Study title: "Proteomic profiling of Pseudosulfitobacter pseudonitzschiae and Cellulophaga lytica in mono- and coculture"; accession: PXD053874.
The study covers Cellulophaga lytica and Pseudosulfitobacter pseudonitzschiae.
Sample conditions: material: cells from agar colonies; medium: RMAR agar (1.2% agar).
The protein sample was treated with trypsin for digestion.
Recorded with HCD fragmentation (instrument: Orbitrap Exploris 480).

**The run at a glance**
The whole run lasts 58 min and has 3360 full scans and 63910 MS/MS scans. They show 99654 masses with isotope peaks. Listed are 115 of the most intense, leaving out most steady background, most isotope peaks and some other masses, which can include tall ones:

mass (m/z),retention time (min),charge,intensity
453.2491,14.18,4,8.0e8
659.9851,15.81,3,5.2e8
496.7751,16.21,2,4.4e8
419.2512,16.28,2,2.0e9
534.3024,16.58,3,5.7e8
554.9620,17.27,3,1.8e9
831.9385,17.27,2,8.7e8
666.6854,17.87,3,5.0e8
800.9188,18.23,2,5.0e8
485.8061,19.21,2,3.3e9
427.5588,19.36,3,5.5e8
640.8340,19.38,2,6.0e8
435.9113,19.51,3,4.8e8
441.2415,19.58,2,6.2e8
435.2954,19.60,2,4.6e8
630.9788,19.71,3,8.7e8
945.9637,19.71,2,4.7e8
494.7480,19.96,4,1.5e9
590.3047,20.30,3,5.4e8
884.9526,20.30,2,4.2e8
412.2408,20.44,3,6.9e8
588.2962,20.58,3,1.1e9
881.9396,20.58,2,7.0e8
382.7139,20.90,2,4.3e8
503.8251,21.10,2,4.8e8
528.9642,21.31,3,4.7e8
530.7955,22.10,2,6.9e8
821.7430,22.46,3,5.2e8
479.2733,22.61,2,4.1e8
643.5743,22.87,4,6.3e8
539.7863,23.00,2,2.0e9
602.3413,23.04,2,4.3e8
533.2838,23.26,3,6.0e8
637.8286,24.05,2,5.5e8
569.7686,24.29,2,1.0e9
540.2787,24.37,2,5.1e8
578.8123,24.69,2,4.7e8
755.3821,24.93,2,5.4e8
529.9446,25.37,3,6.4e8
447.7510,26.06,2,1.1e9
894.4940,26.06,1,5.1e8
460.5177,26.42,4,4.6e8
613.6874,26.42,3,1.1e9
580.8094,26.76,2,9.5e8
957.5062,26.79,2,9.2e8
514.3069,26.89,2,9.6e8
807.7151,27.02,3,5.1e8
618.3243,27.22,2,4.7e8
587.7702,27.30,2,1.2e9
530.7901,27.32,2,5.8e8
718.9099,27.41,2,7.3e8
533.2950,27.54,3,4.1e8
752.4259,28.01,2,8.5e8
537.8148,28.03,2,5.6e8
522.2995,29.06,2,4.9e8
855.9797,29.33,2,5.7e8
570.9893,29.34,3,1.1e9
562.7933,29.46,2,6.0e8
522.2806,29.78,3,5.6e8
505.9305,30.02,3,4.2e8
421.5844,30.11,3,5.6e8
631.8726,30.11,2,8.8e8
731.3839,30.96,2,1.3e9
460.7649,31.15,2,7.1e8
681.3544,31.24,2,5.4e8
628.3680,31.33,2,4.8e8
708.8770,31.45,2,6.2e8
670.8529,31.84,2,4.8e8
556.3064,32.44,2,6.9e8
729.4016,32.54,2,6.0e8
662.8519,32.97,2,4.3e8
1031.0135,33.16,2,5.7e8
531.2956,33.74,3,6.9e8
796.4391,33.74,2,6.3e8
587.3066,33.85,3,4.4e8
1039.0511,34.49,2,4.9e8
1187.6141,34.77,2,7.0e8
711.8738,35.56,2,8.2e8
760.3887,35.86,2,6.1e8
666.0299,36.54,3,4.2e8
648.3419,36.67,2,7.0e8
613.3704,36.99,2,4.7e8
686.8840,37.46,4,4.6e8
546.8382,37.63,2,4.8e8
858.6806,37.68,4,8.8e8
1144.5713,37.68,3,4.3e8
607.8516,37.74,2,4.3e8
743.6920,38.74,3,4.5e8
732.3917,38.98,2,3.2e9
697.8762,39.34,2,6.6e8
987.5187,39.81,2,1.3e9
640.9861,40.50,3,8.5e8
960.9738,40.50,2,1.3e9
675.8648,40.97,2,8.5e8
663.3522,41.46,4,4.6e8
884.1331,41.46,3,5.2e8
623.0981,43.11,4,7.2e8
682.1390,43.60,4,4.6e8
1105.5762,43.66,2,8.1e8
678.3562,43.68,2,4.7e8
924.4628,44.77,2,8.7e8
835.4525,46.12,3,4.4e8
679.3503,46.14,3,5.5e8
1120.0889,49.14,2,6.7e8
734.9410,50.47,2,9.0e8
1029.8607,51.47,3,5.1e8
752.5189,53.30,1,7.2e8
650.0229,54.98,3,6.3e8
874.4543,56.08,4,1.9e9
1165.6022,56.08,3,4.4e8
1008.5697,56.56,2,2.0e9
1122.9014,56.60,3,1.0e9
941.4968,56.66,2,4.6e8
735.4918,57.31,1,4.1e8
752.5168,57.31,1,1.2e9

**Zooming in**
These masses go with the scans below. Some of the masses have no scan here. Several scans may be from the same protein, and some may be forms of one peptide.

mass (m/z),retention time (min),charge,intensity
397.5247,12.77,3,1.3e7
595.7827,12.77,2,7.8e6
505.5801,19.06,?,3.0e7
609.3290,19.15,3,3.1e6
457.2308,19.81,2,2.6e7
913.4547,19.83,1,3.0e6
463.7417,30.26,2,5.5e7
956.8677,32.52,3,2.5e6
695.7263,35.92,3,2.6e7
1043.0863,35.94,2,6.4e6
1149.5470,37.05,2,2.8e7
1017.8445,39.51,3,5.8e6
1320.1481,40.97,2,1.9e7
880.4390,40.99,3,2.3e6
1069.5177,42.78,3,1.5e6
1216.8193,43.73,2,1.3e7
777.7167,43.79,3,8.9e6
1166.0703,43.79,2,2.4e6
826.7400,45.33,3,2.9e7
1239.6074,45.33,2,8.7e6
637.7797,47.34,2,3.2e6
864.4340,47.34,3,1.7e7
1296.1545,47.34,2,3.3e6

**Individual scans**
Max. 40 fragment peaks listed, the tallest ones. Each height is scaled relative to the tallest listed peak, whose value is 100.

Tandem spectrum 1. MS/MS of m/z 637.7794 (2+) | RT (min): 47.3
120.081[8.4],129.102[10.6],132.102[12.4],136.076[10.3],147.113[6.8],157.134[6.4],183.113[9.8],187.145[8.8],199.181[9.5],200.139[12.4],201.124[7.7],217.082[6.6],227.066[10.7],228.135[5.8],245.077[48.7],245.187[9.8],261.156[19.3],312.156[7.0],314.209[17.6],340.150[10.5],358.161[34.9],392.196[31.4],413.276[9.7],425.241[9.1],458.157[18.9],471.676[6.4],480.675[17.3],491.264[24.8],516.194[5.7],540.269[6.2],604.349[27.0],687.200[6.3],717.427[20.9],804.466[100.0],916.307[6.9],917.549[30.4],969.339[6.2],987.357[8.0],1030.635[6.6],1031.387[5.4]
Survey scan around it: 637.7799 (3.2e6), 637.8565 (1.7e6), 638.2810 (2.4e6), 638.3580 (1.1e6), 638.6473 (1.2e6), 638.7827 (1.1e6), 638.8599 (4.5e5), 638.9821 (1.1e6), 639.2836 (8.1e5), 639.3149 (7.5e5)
Assignments: no ion series assigned
Possible peptides: not identified
Part of the spectrum fits: EDLISLLVMNK (2+), giving y1 147.113, b2 245.077, y2 261.156, b3 358.161, y3 392.196, y4 491.264, y5 604.349, y7 804.466, y8 917.549, y9 1030.635

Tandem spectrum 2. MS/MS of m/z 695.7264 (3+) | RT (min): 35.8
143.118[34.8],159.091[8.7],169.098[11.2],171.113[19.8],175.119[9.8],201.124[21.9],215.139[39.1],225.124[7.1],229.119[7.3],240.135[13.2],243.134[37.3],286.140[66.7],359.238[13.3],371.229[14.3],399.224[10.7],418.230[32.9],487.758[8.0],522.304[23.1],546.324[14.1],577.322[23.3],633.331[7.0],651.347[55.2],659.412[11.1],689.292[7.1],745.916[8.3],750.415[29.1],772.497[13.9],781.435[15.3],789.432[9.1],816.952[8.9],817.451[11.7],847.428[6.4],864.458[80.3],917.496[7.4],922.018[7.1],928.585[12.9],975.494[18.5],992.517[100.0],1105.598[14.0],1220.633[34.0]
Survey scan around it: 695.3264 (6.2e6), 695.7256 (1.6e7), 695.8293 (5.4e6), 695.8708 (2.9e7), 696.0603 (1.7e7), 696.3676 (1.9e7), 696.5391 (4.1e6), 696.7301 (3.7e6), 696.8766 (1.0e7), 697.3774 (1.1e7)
Assignments: a2 215.139, b2-H2O 225.124, internal PAA 240.135, b2 243.134, y4 418.230, y5 546.324, y17+++ 577.322, y6 659.412, y14++ 745.916, y7 772.497, y15++ 781.435, y16++ 816.952, y16++ isotope 817.451, y18++ 922.018, y9 928.585
Possible peptides:
- EILPAAYGNDLGVILKPSSK [90%]
Source protein: TonB-dependent receptor (Celly_3126, F0RDY8)
Probable co-eluting peptide: GIDIQNVEYALR (2+), giving b2 171.113, y1 175.119, b3 286.140, y3 359.238, b4 399.224, y4 522.304, y5 651.347, y6 750.415, y7 864.458, y8 992.517, y9 1105.598, y10 1220.633

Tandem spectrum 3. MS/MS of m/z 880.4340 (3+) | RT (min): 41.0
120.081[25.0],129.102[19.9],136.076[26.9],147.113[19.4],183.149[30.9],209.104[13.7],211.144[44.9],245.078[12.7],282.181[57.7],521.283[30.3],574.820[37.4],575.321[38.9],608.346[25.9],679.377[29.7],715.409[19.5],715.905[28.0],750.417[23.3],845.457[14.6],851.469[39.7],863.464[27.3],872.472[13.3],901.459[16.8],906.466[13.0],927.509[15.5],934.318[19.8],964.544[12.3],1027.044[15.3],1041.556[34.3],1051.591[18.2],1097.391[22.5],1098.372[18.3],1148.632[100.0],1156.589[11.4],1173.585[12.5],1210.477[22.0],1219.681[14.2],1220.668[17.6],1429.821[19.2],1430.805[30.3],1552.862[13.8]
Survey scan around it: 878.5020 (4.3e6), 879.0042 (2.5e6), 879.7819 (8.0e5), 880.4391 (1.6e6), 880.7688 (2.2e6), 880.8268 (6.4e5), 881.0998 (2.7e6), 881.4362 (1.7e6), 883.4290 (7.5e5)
Assignments: imm(F) 120.081, y1-H2O 129.102, imm(Y) 136.076, y1 147.113, internal IP-CO 183.149, internal IP 211.144, internal ED 245.078, internal PLA 282.181, y12++ 574.820, y12++ isotope 575.321, y6 608.346, y7 679.377, y15++ 715.409, y15++ isotope 715.905, y8 750.417, y9 851.469, b9 934.318, y10 964.544, y11 1051.591, b10 1097.391, y12 1148.632, b11 1210.477, y13 1219.681, y15 1429.821
Possible peptides:
- STEEADGEDYIPLAPSLTAAGGVTFK [90%]
Source protein: TonB-dependent receptor (Celly_3126, F0RDY8)

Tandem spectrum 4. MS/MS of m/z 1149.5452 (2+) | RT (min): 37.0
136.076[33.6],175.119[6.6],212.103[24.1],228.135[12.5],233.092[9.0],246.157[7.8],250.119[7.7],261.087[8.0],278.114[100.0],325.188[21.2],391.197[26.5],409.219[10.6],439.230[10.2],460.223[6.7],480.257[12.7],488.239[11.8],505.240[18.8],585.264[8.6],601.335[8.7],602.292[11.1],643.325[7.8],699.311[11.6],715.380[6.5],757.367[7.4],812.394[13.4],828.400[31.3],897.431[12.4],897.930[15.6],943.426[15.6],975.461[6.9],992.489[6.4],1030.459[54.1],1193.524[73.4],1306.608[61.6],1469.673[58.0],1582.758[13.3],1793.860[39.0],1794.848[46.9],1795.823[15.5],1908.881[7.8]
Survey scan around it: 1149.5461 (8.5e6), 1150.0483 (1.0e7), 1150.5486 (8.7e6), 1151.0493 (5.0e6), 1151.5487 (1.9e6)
Assignments: imm(Y) 136.076, y1 175.119, internal NP 212.103, internal NI 228.135, y2 246.157, a2 250.119, b2-NH3 261.087, b2 278.114, internal INP 325.188, b3 391.197, y3 409.219, internal NINP 439.230, y4 480.257, b4 505.240, b5-NH3 585.264, internal PNLYL 601.335, b5 602.292, y5 643.325, b6-NH3 699.311, y6 757.367, b7-NH3 812.394, y7 828.400, y15++ 897.431, y15++ isotope 897.930, y8 943.426, b8-NH3 975.461, b8 992.489, y9 1030.459, y10 1193.524, y11 1306.608, y12 1469.673, y13 1582.758, y15 1793.860
Possible peptides:
- YNINPNLYLYSDANYAYAR [99%]
Source protein: TonB-dependent receptor (Celly_3126, F0RDY8)

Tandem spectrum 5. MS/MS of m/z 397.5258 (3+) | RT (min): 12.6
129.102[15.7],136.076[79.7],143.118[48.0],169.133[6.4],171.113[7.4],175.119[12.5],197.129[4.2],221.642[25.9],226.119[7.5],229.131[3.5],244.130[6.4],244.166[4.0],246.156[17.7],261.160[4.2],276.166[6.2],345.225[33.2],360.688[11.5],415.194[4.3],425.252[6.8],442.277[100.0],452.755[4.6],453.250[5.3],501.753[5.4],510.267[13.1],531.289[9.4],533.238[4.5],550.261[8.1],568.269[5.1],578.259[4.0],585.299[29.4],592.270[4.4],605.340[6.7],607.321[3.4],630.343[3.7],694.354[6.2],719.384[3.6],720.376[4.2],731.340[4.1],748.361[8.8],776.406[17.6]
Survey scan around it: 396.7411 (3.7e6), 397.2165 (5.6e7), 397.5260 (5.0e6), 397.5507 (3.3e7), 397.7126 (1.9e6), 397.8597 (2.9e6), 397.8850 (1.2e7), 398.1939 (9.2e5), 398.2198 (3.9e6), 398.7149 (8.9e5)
Assignments: y1 175.119, y2 276.166, y5 592.270
Possible peptides:
- SGIGFHSNDTR [90%]
Source protein: TonB-dependent receptor (Celly_3126, F0RDY8)
Probable co-eluting peptide: GIDKGNYPVAR (3+), giving b2 171.113, y2 246.156, y3 345.225, y4 442.277, b6 585.299, y5 605.340, y6 719.384, b7 748.361, y7 776.406

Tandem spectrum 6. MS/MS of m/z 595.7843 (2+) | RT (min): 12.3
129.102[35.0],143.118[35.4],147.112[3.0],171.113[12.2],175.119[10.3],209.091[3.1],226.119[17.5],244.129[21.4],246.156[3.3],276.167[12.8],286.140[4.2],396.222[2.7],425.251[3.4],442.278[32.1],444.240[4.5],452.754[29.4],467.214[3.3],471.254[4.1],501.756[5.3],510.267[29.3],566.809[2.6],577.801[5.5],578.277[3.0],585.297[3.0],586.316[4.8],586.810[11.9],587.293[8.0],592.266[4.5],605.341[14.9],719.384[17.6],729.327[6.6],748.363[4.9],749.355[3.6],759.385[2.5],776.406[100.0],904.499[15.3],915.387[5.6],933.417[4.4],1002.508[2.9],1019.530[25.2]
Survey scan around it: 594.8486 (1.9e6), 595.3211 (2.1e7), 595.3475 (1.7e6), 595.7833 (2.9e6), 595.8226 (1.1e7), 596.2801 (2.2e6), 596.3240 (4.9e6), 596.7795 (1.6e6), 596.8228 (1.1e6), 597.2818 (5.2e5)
The same neutral mass as scan 5, at another charge and at about the same time. Recurring here: scan 5's y1, y2 and y5.
Assignments: y1 175.119, y2 276.167, y8++ 467.214, y5 592.266, y6 729.327, b9 915.387, y8 933.417
Possible peptides:
- SGIGFHSNDTR [90%]
Source protein: TonB-dependent receptor (Celly_3126, F0RDY8)
Probable co-eluting peptide: GIDKGNYPVAR (2+), giving b2 171.113, y2 246.156, b3 286.140, y4 442.278, b5 471.254, b6 585.297, y5 605.341, y6 719.384, b7 748.363, y7 776.406, y8 904.499, y9 1019.530

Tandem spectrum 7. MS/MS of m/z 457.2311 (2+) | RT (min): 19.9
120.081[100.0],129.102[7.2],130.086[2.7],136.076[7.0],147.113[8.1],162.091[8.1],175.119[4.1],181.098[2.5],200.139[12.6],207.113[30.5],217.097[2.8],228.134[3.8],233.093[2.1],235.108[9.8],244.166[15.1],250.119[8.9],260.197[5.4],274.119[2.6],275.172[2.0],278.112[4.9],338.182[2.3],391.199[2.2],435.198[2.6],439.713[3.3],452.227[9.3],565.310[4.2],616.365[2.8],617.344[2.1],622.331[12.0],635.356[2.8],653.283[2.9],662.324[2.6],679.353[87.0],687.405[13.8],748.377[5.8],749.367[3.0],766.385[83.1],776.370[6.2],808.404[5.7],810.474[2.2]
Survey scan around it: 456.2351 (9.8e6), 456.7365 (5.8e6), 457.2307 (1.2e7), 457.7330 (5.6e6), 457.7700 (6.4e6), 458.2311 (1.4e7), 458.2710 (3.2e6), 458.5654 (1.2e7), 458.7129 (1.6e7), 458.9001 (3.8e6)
Assignments: imm(F) 120.081, imm(Y) 136.076, y1 175.119, internal LN-CO 200.139, a2 207.113, b2-H2O 217.097, internal LN 228.134, b2 235.108, internal NY-CO 250.119, b3-H2O 274.119, internal NY 278.112, y2 338.182, internal LNY 391.199, y3-NH3 435.198, y3 452.227, y4 565.310, y5 622.331, y6-NH3 662.324, y6 679.353, y7-H2O 748.377, y7 766.385
Possible peptides:
- FSGGLNYR [99%]
Source protein: TonB-dependent receptor (Celly_3126, F0RDY8)

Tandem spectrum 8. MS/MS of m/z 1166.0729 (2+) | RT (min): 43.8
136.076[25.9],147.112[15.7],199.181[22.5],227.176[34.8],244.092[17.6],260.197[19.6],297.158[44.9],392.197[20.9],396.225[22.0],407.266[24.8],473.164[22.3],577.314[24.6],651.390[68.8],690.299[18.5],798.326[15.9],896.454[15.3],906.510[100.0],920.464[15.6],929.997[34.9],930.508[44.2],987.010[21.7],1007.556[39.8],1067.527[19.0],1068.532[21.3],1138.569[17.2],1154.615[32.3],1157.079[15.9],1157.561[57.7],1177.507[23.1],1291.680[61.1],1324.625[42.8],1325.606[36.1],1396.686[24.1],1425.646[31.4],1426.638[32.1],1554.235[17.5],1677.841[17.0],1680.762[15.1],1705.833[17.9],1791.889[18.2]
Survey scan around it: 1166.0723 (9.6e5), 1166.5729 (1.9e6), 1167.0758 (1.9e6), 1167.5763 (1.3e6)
Assignments: y1 147.112, b2 244.092, y2 260.197, internal PFF 392.197, y3 407.266, b4 473.164, y5 651.390, b7 798.326, y8 906.510, y16++ 929.997, y17++ 987.010, y9 1007.556, y10 1154.615, precursor-H2O++ 1157.079, precursor-NH3++ 1157.561, b10 1177.507, y11 1291.680, b12 1425.646, b12 isotope 1426.638, b15 1680.762
Possible peptides:
- NEDNPIDEIHFTPGTPFFLK [99%]
Source protein: TonB-dependent receptor (Celly_3126, F0RDY8)

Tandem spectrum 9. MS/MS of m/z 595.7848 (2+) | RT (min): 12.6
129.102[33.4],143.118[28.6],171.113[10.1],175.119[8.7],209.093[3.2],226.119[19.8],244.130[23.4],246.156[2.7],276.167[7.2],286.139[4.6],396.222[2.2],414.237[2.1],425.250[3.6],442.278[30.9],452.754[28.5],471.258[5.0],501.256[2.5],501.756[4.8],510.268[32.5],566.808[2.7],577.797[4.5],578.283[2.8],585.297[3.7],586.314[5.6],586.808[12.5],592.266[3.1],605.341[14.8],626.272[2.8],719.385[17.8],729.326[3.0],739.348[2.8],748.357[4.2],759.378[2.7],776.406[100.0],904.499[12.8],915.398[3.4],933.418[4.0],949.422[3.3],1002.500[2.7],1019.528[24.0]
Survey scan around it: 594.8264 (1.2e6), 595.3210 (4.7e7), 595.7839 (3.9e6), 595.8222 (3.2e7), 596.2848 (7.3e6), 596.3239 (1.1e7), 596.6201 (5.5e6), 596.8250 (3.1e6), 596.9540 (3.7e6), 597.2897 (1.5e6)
The same neutral mass as scan 5, at another charge and at about the same time. Shared peaks include that scan's y1, y2 and y5.
Assignments: y1 175.119, y2 276.167, y5 592.266, y6 729.326, b9 915.398, y8 933.418
Possible peptides:
- SGIGFHSNDTR [90%]
Source protein: TonB-dependent receptor (Celly_3126, F0RDY8)
Probable co-eluting peptide: GIDKGNYPVAR (2+), giving b2 171.113, y2 246.156, b3 286.139, b4 414.237, y4 442.278, b5 471.258, b6 585.297, y5 605.341, y6 719.385, b7 748.357, y7 776.406, y8 904.499, y9 1019.528

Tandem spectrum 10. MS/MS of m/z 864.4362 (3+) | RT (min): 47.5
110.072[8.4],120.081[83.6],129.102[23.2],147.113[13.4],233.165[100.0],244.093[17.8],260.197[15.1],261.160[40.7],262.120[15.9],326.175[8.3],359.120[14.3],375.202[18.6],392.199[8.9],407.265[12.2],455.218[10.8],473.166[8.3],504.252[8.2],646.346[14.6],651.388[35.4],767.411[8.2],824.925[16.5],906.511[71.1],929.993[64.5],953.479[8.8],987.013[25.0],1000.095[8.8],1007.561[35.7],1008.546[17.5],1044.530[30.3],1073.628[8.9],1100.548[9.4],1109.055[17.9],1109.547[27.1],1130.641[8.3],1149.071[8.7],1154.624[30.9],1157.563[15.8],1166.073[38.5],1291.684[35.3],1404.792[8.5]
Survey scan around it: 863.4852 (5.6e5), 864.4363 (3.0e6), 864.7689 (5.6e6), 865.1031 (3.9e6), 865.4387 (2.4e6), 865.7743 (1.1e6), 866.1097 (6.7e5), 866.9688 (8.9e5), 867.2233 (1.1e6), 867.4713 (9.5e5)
Compared with scan 8, the neutral mass is about 260.16 Da heavier. Shared peaks include scan 8's y3, y5, y8, y9, y10, y11, y16++ and y17++. Shifted by that mass: scan 8's b2 to 504.252 (b4 here).
Assignments: imm(H) 110.072, imm(F) 120.081, y1-H2O 129.102, y1 147.113, a2 233.165, internal NE 244.093, y2 260.197, b2 261.160, internal FN 262.120, internal PID 326.175, internal NED 359.120, b3 375.202, internal PFF 392.199, y3 407.265, internal PIDE 455.218, internal NEDN 473.166, b4 504.252, y11++ 646.346, y5 651.388, y13++ 767.411, y14++ 824.925, y8 906.511, y16++ 929.993, y17++ 987.013, y9 1007.561, y18++ 1044.530, y19-NH3++ 1100.548, y19++ 1109.055, y19++ isotope 1109.547, y10 1154.624, y20++ 1166.073, y11 1291.684
Possible peptides:
- LFNEDNPIDEIHFTPGTPFFLK [99%]
Source protein: TonB-dependent receptor (Celly_3126, F0RDY8)

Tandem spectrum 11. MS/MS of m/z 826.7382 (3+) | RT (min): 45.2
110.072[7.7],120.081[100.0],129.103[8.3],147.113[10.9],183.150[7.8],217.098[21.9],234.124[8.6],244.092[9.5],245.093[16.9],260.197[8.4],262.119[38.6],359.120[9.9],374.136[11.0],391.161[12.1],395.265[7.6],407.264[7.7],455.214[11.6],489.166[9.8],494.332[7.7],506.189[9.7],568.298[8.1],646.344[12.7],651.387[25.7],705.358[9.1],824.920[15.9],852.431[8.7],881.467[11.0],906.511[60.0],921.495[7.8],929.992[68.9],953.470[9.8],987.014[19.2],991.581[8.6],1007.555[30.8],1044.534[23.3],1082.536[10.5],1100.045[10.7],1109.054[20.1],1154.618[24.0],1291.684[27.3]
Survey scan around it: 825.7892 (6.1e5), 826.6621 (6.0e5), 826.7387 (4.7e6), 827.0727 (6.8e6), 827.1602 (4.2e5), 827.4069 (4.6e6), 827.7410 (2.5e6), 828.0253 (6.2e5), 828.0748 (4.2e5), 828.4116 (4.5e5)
Compared with scan 10, this peptide measures about 113.09 Da lighter. Shared peaks include scan 10's y10, y11, y11++, y14++, y16++, y17++, y18++ and y19++. Shifted by that mass: that scan's b4 to 391.161 (b3 here).
Assignments: imm(H) 110.072, imm(F) 120.081, y1-H2O 129.103, y1 147.113, a2 234.124, internal NE 244.092, b2-NH3 245.093, y2 260.197, b2 262.119, internal NED 359.120, b3-NH3 374.136, b3 391.161, y3 407.264, internal PIDE 455.214, b4-NH3 489.166, b4 506.189, internal PIDEI 568.298, y11++ 646.344, y5 651.387, internal PIDEIH 705.358, y14++ 824.920, y15++ 881.467, y8 906.511, y16++ 929.992, y17++ 987.014, y9 1007.555, y18++ 1044.534, y19-H2O++ 1100.045, y19++ 1109.054, y10 1154.618, y11 1291.684
Possible peptides:
- FNEDNPIDEIHFTPGTPFFLK [99%]
Source protein: TonB-dependent receptor (Celly_3126, F0RDY8)

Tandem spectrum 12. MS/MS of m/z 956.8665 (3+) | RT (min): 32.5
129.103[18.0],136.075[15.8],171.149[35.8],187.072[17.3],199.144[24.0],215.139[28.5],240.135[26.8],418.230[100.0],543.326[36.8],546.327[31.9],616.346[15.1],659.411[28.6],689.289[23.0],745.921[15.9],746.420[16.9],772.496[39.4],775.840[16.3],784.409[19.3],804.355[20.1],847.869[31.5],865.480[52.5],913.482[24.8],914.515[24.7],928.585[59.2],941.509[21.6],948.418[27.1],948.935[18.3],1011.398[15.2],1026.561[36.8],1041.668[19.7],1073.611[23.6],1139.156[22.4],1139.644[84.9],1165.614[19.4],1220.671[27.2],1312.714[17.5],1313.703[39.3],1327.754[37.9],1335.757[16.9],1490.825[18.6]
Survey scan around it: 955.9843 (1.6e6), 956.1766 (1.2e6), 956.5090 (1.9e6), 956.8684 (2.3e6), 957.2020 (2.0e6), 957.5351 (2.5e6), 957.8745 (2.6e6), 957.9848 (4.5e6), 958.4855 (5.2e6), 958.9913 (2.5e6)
Against scan 2, the neutral mass is about 783.42 Da heavier. Recurring here: scan 2's y4, y5, y6, y7, y9 and y14++. Moved by the same mass: that scan's b2 to 1026.561 (b10 here).
Assignments: y1-H2O 129.103, imm(Y) 136.075, a2 171.149, b2 199.144, internal PAA 240.135, y4 418.230, y5 546.327, y6 659.411, y14++ 745.921, y14++ isotope 746.420, y7 772.496, y17++ 865.480, b9 913.482, y9 928.585, b10 1026.561, y10 1041.668, b11 1139.644, y13 1327.754, y14 1490.825
Possible peptides:
- VVTANNGKEILPAAYGNDLGVILKPSSK [90%]
Source protein: TonB-dependent receptor (Celly_3126, F0RDY8)

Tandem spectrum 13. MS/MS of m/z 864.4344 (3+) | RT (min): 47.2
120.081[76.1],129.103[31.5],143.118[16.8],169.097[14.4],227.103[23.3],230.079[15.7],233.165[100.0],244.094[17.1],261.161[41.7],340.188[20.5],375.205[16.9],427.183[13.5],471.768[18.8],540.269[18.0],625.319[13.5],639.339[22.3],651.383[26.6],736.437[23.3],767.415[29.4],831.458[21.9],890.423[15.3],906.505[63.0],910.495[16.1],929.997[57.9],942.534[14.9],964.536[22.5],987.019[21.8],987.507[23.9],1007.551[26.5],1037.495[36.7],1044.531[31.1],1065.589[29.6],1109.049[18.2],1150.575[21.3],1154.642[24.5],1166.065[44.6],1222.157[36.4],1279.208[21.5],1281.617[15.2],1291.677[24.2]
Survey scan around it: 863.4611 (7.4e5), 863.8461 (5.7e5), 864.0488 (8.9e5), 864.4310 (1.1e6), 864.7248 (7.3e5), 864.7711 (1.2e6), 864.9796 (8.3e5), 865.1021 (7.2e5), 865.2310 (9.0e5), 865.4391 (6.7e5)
The same precursor as scan 10 and at about the same time. Recurring here: that scan's y10, y11, y13++, y16++, y17++, y18++, y19++ and y20++.
Assignments: imm(F) 120.081, y1-H2O 129.103, internal DN 230.079, a2 233.165, internal NE 244.094, b2 261.161, b3 375.205, y5 651.383, y13++ 767.415, y8 906.505, y16++ 929.997, y17++ 987.019, y9 1007.551, y18++ 1044.531, y19++ 1109.049, y10 1154.642, y20++ 1166.065, y11 1291.677
Possible peptides:
- LFNEDNPIDEIHFTPGTPFFLK [99%]
Source protein: TonB-dependent receptor (Celly_3126, F0RDY8)
Probable co-eluting peptide: FGLGAMLFTEDIDAAR (2+), giving y8 890.423, y9 1037.495, y10 1150.575, y11 1281.617

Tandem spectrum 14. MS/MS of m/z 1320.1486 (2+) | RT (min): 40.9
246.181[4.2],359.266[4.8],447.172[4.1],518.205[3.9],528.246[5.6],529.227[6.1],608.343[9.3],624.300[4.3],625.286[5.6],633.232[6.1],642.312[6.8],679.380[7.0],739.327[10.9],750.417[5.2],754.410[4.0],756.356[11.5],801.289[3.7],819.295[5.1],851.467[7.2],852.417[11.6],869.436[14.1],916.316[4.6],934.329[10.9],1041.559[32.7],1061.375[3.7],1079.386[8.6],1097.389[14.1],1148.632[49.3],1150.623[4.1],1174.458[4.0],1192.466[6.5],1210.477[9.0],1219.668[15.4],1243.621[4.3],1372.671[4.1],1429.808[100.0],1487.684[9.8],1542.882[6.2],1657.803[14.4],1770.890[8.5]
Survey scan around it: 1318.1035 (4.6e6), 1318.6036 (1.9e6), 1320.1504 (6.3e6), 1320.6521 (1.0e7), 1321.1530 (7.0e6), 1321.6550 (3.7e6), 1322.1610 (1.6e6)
The same neutral mass as scan 3, at another charge and at about the same time. Shared peaks include scan 3's b11, y6, y7, y8, y9, y12, y13 and y15.
Assignments: b4 447.172, b5 518.205, y6 608.343, b6 633.232, y7 679.380, y8 750.417, b8-H2O 801.289, b8 819.295, y9 851.467, b9-H2O 916.316, b9 934.329, b10-H2O 1079.386, b10 1097.389, y12 1148.632, b11-H2O 1192.466, b11 1210.477, y13 1219.668, y15 1429.808, y16 1542.882
Possible peptides:
- STEEADGEDYIPLAPSLTAAGGVTFK [99%]
Source protein: TonB-dependent receptor (Celly_3126, F0RDY8)

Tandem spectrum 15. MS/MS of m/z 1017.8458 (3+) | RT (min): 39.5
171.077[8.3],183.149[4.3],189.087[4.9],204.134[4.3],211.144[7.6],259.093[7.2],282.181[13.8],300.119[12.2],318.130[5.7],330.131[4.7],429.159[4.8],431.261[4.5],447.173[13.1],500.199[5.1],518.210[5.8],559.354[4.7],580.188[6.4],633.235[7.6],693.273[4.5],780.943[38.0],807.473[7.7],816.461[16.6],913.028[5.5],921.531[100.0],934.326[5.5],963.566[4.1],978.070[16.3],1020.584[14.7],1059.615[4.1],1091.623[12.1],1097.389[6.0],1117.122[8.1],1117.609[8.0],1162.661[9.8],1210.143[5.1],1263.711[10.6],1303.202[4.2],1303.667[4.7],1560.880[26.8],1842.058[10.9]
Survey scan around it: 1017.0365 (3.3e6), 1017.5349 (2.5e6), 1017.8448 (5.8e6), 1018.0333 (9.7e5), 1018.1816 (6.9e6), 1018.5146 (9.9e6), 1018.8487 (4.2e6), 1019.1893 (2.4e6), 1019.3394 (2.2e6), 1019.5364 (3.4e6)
Against scan 14, the neutral mass is about 412.23 Da heavier. Recurring here: scan 14's b4, b5, b6, b9 and b10. Moved by the same mass: that scan's y6 to 1020.584 (y10 here), y7 to 1091.623 (y11 here), y8 to 1162.661 (y12 here), y9 to 1263.711 (y13 here), y12 to 1560.880 (y16 here).
Assignments: b2-H2O 171.077, internal IP-CO 183.149, b2 189.087, y2 204.134, internal IP 211.144, internal EE 259.093, internal PLA 282.181, b3-H2O 300.119, b3 318.130, internal EEA 330.131, b4-H2O 429.159, y4 431.261, b4 447.173, b5-H2O 500.199, b5 518.210, y5 559.354, b6 633.235, y16++ 780.943, y7 807.473, y17++ 816.461, y19-NH3++ 913.028, y19++ 921.531, b9 934.326, y9 963.566, y20++ 978.070, y10 1020.584, y21++ 1059.615, y11 1091.623, b10 1097.389, y22++ 1117.122, y12 1162.661, y24++ 1210.143, y13 1263.711, y16 1560.880, y19 1842.058
Possible peptides:
- STEEADGEDYIPLAPSLTAAGGVTFKNLGK [99%]
Source protein: TonB-dependent receptor (Celly_3126, F0RDY8)

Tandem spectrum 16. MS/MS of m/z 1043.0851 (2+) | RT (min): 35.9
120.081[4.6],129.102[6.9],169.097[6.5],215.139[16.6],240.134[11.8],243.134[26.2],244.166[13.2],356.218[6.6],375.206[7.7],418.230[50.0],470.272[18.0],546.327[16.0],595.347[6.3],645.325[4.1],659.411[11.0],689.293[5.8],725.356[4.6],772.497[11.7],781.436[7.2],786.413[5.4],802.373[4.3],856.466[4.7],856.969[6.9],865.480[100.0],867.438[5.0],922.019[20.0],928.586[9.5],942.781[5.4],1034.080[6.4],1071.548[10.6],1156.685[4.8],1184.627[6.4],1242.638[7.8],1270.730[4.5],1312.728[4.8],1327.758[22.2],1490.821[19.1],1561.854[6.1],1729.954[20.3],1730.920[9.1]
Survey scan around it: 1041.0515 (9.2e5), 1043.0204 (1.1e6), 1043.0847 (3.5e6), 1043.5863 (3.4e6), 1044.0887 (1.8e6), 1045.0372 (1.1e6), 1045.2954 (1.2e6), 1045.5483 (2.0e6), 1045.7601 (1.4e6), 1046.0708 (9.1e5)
The same neutral mass as scan 2, at another charge and at about the same time. The peaks in common include scan 2's b2, y4, y5, y6, y7, y9, y15++ and y18++.
Assignments: y1-H2O 129.102, internal PA 169.097, a2 215.139, internal PAA 240.134, b2 243.134, b3 356.218, y4 418.230, y5 546.327, b6 595.347, y6 659.411, y7 772.497, y15++ 781.436, y17-H2O++ 856.466, y17-NH3++ 856.969, y17++ 865.480, y18++ 922.019, y9 928.586, precursor-H2O++ 1034.080, y11 1156.685, y12 1270.730, y13 1327.758, y14 1490.821, y15 1561.854, y17 1729.954
Possible peptides:
- EILPAAYGNDLGVILKPSSK [99%]
Source protein: TonB-dependent receptor (Celly_3126, F0RDY8)

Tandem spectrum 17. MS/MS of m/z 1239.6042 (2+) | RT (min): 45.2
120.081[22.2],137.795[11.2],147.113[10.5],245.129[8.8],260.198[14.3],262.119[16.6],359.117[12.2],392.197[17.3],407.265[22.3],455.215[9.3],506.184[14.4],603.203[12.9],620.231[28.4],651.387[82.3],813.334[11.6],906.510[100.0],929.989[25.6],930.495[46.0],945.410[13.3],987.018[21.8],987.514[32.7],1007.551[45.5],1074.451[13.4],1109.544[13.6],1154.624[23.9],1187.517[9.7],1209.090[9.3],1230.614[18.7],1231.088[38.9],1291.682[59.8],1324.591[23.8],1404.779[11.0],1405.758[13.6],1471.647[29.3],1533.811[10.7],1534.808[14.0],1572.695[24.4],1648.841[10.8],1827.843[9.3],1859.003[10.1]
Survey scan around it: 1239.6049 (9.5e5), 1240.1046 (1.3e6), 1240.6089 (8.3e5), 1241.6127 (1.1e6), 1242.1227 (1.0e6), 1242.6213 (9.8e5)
Same neutral mass as scan 11, in a different charge state and at about the same time. Recurring here: scan 11's y3, y5, y8, y9, y10, y11, y16++ and y17++.
Assignments: imm(F) 120.081, y1 147.113, internal PF 245.129, y2 260.198, b2 262.119, internal PFF 392.197, y3 407.265, internal PIDE 455.215, b4 506.184, b5-NH3 603.203, b5 620.231, y5 651.387, b7-NH3 813.334, y8 906.510, y16++ 929.989, y16++ isotope 930.495, b8 945.410, y17++ 987.018, y17++ isotope 987.514, y9 1007.551, b9 1074.451, y10 1154.624, b10 1187.517, precursor-H2O++ 1230.614, precursor-NH3++ 1231.088, y11 1291.682, b11 1324.591, y12 1404.779, b12 1471.647, y13 1533.811, y13 isotope 1534.808, b13 1572.695, y14 1648.841, b16 1827.843, y16 1859.003
Possible peptides:
- FNEDNPIDEIHFTPGTPFFLK [99%]
Source protein: TonB-dependent receptor (Celly_3126, F0RDY8)

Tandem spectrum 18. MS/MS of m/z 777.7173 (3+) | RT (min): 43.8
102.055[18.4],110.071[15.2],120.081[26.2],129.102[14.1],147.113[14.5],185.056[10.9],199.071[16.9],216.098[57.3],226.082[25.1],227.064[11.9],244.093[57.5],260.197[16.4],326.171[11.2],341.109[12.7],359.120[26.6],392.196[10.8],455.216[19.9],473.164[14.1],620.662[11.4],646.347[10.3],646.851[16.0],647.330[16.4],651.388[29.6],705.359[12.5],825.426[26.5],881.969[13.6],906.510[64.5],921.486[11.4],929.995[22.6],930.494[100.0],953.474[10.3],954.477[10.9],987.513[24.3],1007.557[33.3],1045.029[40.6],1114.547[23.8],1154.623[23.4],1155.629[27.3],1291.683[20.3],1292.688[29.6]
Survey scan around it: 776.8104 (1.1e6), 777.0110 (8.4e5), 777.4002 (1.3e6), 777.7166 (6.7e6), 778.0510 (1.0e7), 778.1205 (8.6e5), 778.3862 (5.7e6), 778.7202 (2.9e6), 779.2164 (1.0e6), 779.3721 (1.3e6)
Same neutral mass as scan 8, at another charge and at about the same time. Shared peaks include scan 8's y1, y2, y5, y8, y9, y10, y11 and y16++.
Assignments: imm(E) 102.055, imm(H) 110.071, imm(F) 120.081, y1-H2O 129.102, y1 147.113, a2 216.098, b2-H2O 226.082, b2-NH3 227.064, b2 244.093, y2 260.197, internal PID 326.171, b3-H2O 341.109, b3 359.120, internal PFF 392.196, internal PIDE 455.216, b4 473.164, y11++ 646.347, y11++ isotope 646.851, y5 651.388, internal PIDEIH 705.359, y8 906.510, y16-NH3++ 921.486, y16++ 929.995, y9 1007.557, y10 1154.623, y10 isotope 1155.629, y11 1291.683, y11 isotope 1292.688
Possible peptides:
- NEDNPIDEIHFTPGTPFFLK [99%]
Source protein: TonB-dependent receptor (Celly_3126, F0RDY8)

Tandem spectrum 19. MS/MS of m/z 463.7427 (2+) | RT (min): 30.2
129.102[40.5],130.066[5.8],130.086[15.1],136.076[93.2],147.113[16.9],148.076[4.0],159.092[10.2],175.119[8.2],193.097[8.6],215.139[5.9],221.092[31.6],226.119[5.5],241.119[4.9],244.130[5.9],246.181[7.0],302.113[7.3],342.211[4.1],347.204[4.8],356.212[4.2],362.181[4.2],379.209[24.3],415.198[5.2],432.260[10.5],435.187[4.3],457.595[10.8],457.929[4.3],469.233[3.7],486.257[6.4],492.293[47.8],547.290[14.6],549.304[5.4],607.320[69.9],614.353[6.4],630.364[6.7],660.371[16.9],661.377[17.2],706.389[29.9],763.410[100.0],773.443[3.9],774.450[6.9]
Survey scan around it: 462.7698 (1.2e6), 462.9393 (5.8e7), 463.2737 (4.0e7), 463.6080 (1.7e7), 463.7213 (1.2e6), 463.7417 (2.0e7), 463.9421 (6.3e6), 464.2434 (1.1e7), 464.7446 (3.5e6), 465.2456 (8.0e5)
Assignments: imm(Y) 136.076, y1 175.119, a2 193.097, b2 221.092, y3-NH3 362.181, y3 379.209, b4 435.187, y4 492.293, y5 607.320, y6 706.389, y7 763.410
Possible peptides:
- YGVDLGFR [99%]
Source protein: TonB-dependent receptor (Celly_3126, F0RDY8)
Probable co-eluting peptide: KEIDKLIDWVK (3+), giving y1 147.113, y2 246.181, y3 432.260, b4 486.257, y4 547.290, b5 614.353, y5 660.371

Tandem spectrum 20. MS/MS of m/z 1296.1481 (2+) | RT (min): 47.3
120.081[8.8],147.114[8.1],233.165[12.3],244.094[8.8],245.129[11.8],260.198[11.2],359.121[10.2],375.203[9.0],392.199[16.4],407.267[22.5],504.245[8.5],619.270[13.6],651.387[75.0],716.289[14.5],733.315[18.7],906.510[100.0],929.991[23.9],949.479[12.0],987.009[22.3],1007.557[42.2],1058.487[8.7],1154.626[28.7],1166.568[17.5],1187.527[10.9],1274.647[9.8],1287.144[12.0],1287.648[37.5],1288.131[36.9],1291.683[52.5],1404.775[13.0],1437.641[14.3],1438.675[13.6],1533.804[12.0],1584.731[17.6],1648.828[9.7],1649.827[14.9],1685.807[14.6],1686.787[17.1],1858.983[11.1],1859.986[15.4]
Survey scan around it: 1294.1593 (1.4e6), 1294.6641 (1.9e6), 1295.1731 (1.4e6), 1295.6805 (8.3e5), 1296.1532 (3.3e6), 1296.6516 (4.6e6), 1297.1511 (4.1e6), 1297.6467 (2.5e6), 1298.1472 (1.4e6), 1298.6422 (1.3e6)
Same neutral mass as scan 13, in a different charge state and at about the same time. The peaks in common include that scan's b3, y5, y8, y9, y10, y11, y16++ and y17++.
Assignments: imm(F) 120.081, y1 147.114, a2 233.165, internal NE 244.094, internal PF 245.129, y2 260.198, internal NED 359.121, b3 375.203, internal PFF 392.199, y3 407.267, b4 504.245, b5 619.270, y5 651.387, b6-NH3 716.289, b6 733.315, y8 906.510, y16++ 929.991, y17++ 987.009, y9 1007.557, b9 1058.487, y10 1154.626, b20++ 1166.568, b10 1187.527, y11-NH3 1274.647, precursor-H2O++ 1287.144, precursor-NH3++ 1287.648, y11 1291.683, y12 1404.775, b12 1437.641, y13 1533.804, b13 1584.731, y14 1648.828, y14 isotope 1649.827, b14 1685.807, y16 1858.983, y16 isotope 1859.986
Possible peptides:
- LFNEDNPIDEIHFTPGTPFFLK [99%]
Source protein: TonB-dependent receptor (Celly_3126, F0RDY8)

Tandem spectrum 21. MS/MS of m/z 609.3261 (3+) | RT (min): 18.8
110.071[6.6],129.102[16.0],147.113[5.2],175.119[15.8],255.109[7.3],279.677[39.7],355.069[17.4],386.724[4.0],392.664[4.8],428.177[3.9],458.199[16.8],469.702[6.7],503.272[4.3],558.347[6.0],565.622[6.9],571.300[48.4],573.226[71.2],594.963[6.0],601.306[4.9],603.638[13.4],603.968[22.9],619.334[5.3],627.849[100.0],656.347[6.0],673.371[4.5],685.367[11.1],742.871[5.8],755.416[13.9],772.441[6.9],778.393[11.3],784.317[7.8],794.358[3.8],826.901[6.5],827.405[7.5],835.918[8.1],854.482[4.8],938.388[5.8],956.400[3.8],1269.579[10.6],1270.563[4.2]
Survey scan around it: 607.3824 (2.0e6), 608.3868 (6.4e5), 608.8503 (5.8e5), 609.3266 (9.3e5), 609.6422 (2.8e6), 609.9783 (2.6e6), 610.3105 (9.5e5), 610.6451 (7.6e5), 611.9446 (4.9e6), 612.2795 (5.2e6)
Assignments: no ion series assigned
Possible peptides: no reliable match

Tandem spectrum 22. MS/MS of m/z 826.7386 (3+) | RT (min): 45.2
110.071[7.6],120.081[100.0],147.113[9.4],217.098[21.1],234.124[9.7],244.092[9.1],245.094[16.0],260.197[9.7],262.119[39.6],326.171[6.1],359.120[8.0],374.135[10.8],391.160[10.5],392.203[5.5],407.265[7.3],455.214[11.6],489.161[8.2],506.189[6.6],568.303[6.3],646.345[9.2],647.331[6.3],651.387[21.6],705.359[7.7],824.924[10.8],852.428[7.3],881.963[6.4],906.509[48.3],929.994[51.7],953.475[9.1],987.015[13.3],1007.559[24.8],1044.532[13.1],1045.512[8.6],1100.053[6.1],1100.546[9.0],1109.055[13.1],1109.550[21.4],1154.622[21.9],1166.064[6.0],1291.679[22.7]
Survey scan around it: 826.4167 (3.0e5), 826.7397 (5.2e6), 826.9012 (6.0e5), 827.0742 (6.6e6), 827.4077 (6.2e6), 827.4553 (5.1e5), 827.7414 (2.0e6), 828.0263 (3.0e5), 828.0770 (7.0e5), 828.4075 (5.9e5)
Same neutral mass as scan 17, in a different charge state and at about the same time. Shared peaks include scan 17's y3, y5, y8, y9, y10, y11, y16++ and y17++.
Assignments: imm(H) 110.071, imm(F) 120.081, y1 147.113, a2 234.124, internal NE 244.092, b2-NH3 245.094, y2 260.197, b2 262.119, internal PID 326.171, internal NED 359.120, b3-NH3 374.135, b3 391.160, y3 407.265, internal PIDE 455.214, b4-NH3 489.161, b4 506.189, y11++ 646.345, y5 651.387, internal PIDEIH 705.359, y14++ 824.924, y8 906.509, y16++ 929.994, y17++ 987.015, y9 1007.559, y18++ 1044.532, y19-H2O++ 1100.053, y19-NH3++ 1100.546, y19++ 1109.055, y19++ isotope 1109.550, y10 1154.622, y20++ 1166.064, y11 1291.679
Possible peptides:
- FNEDNPIDEIHFTPGTPFFLK [99%]
Source protein: TonB-dependent receptor (Celly_3126, F0RDY8)

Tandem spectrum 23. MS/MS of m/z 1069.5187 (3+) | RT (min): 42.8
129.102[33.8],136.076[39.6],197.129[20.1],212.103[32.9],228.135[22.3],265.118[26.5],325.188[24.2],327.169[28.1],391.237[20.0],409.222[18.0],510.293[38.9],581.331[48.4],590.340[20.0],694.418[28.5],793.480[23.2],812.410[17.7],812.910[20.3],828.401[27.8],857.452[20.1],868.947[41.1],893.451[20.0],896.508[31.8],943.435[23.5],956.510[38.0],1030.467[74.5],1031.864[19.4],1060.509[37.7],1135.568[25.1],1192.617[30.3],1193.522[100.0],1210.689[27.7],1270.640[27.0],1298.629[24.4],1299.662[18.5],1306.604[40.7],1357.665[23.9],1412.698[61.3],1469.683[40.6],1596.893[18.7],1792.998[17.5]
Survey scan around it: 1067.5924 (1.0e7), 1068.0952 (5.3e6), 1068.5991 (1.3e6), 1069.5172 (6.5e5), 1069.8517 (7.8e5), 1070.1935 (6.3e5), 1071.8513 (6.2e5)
Assignments: imm(Y) 136.076, internal NP 212.103, internal NI 228.135, internal INP 325.188, y3 409.222, b14++ 812.410, b14++ isotope 812.910, y7 828.401, b15++ 868.947, y8 943.435, y9 1030.467, y10 1193.522, b11 1298.629, y11 1306.604, b12 1412.698, y12 1469.683
Possible peptides:
- YGVDLGFRYNINPNLYLYSDANYAYAR at M+1 [90%]
Source protein: TonB-dependent receptor (Celly_3126, F0RDY8)

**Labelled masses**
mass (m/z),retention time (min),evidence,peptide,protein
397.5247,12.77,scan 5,SGIGFHSNDTR,TonB-dependent receptor (F0RDY8)
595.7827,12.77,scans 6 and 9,SGIGFHSNDTR,TonB-dependent receptor (F0RDY8)
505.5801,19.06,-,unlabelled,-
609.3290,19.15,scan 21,unlabelled,-
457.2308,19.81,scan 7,FSGGLNYR,TonB-dependent receptor (F0RDY8)
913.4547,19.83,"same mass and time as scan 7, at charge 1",FSGGLNYR,TonB-dependent receptor (F0RDY8)
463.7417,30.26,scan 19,YGVDLGFR,TonB-dependent receptor (F0RDY8)
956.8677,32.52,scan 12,VVTANNGKEILPAAYGNDLGVILKPSSK,TonB-dependent receptor (F0RDY8)
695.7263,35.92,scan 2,EILPAAYGNDLGVILKPSSK,TonB-dependent receptor (F0RDY8)
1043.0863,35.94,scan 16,EILPAAYGNDLGVILKPSSK,TonB-dependent receptor (F0RDY8)
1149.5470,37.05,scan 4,YNINPNLYLYSDANYAYAR,TonB-dependent receptor (F0RDY8)
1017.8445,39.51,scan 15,STEEADGEDYIPLAPSLTAAGGVTFKNLGK,TonB-dependent receptor (F0RDY8)
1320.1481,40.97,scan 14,STEEADGEDYIPLAPSLTAAGGVTFK,TonB-dependent receptor (F0RDY8)
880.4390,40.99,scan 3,STEEADGEDYIPLAPSLTAAGGVTFK,TonB-dependent receptor (F0RDY8)
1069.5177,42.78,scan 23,YGVDLGFRYNINPNLYLYSDANYAYAR at M+1,TonB-dependent receptor (F0RDY8)
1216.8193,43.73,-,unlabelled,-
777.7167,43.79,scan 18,NEDNPIDEIHFTPGTPFFLK,TonB-dependent receptor (F0RDY8)
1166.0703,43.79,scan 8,NEDNPIDEIHFTPGTPFFLK,TonB-dependent receptor (F0RDY8)
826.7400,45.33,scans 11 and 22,FNEDNPIDEIHFTPGTPFFLK,TonB-dependent receptor (F0RDY8)
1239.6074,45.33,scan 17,FNEDNPIDEIHFTPGTPFFLK,TonB-dependent receptor (F0RDY8)
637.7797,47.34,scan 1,unlabelled,-
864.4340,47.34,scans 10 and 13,LFNEDNPIDEIHFTPGTPFFLK,TonB-dependent receptor (F0RDY8)
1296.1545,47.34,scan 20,LFNEDNPIDEIHFTPGTPFFLK,TonB-dependent receptor (F0RDY8)

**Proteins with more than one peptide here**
- Scans 2, 3, 4, 5, 6, 7, 8, 9, 10, 11, 12, 13, 14, 15, 16, 17, 18, 19, 20, 22 and 23: 12 peptides of TonB-dependent receptor (Celly_3126, F0RDY8). These scans cover residues 522-560, 594-658 and 715-736 of its 743 residues.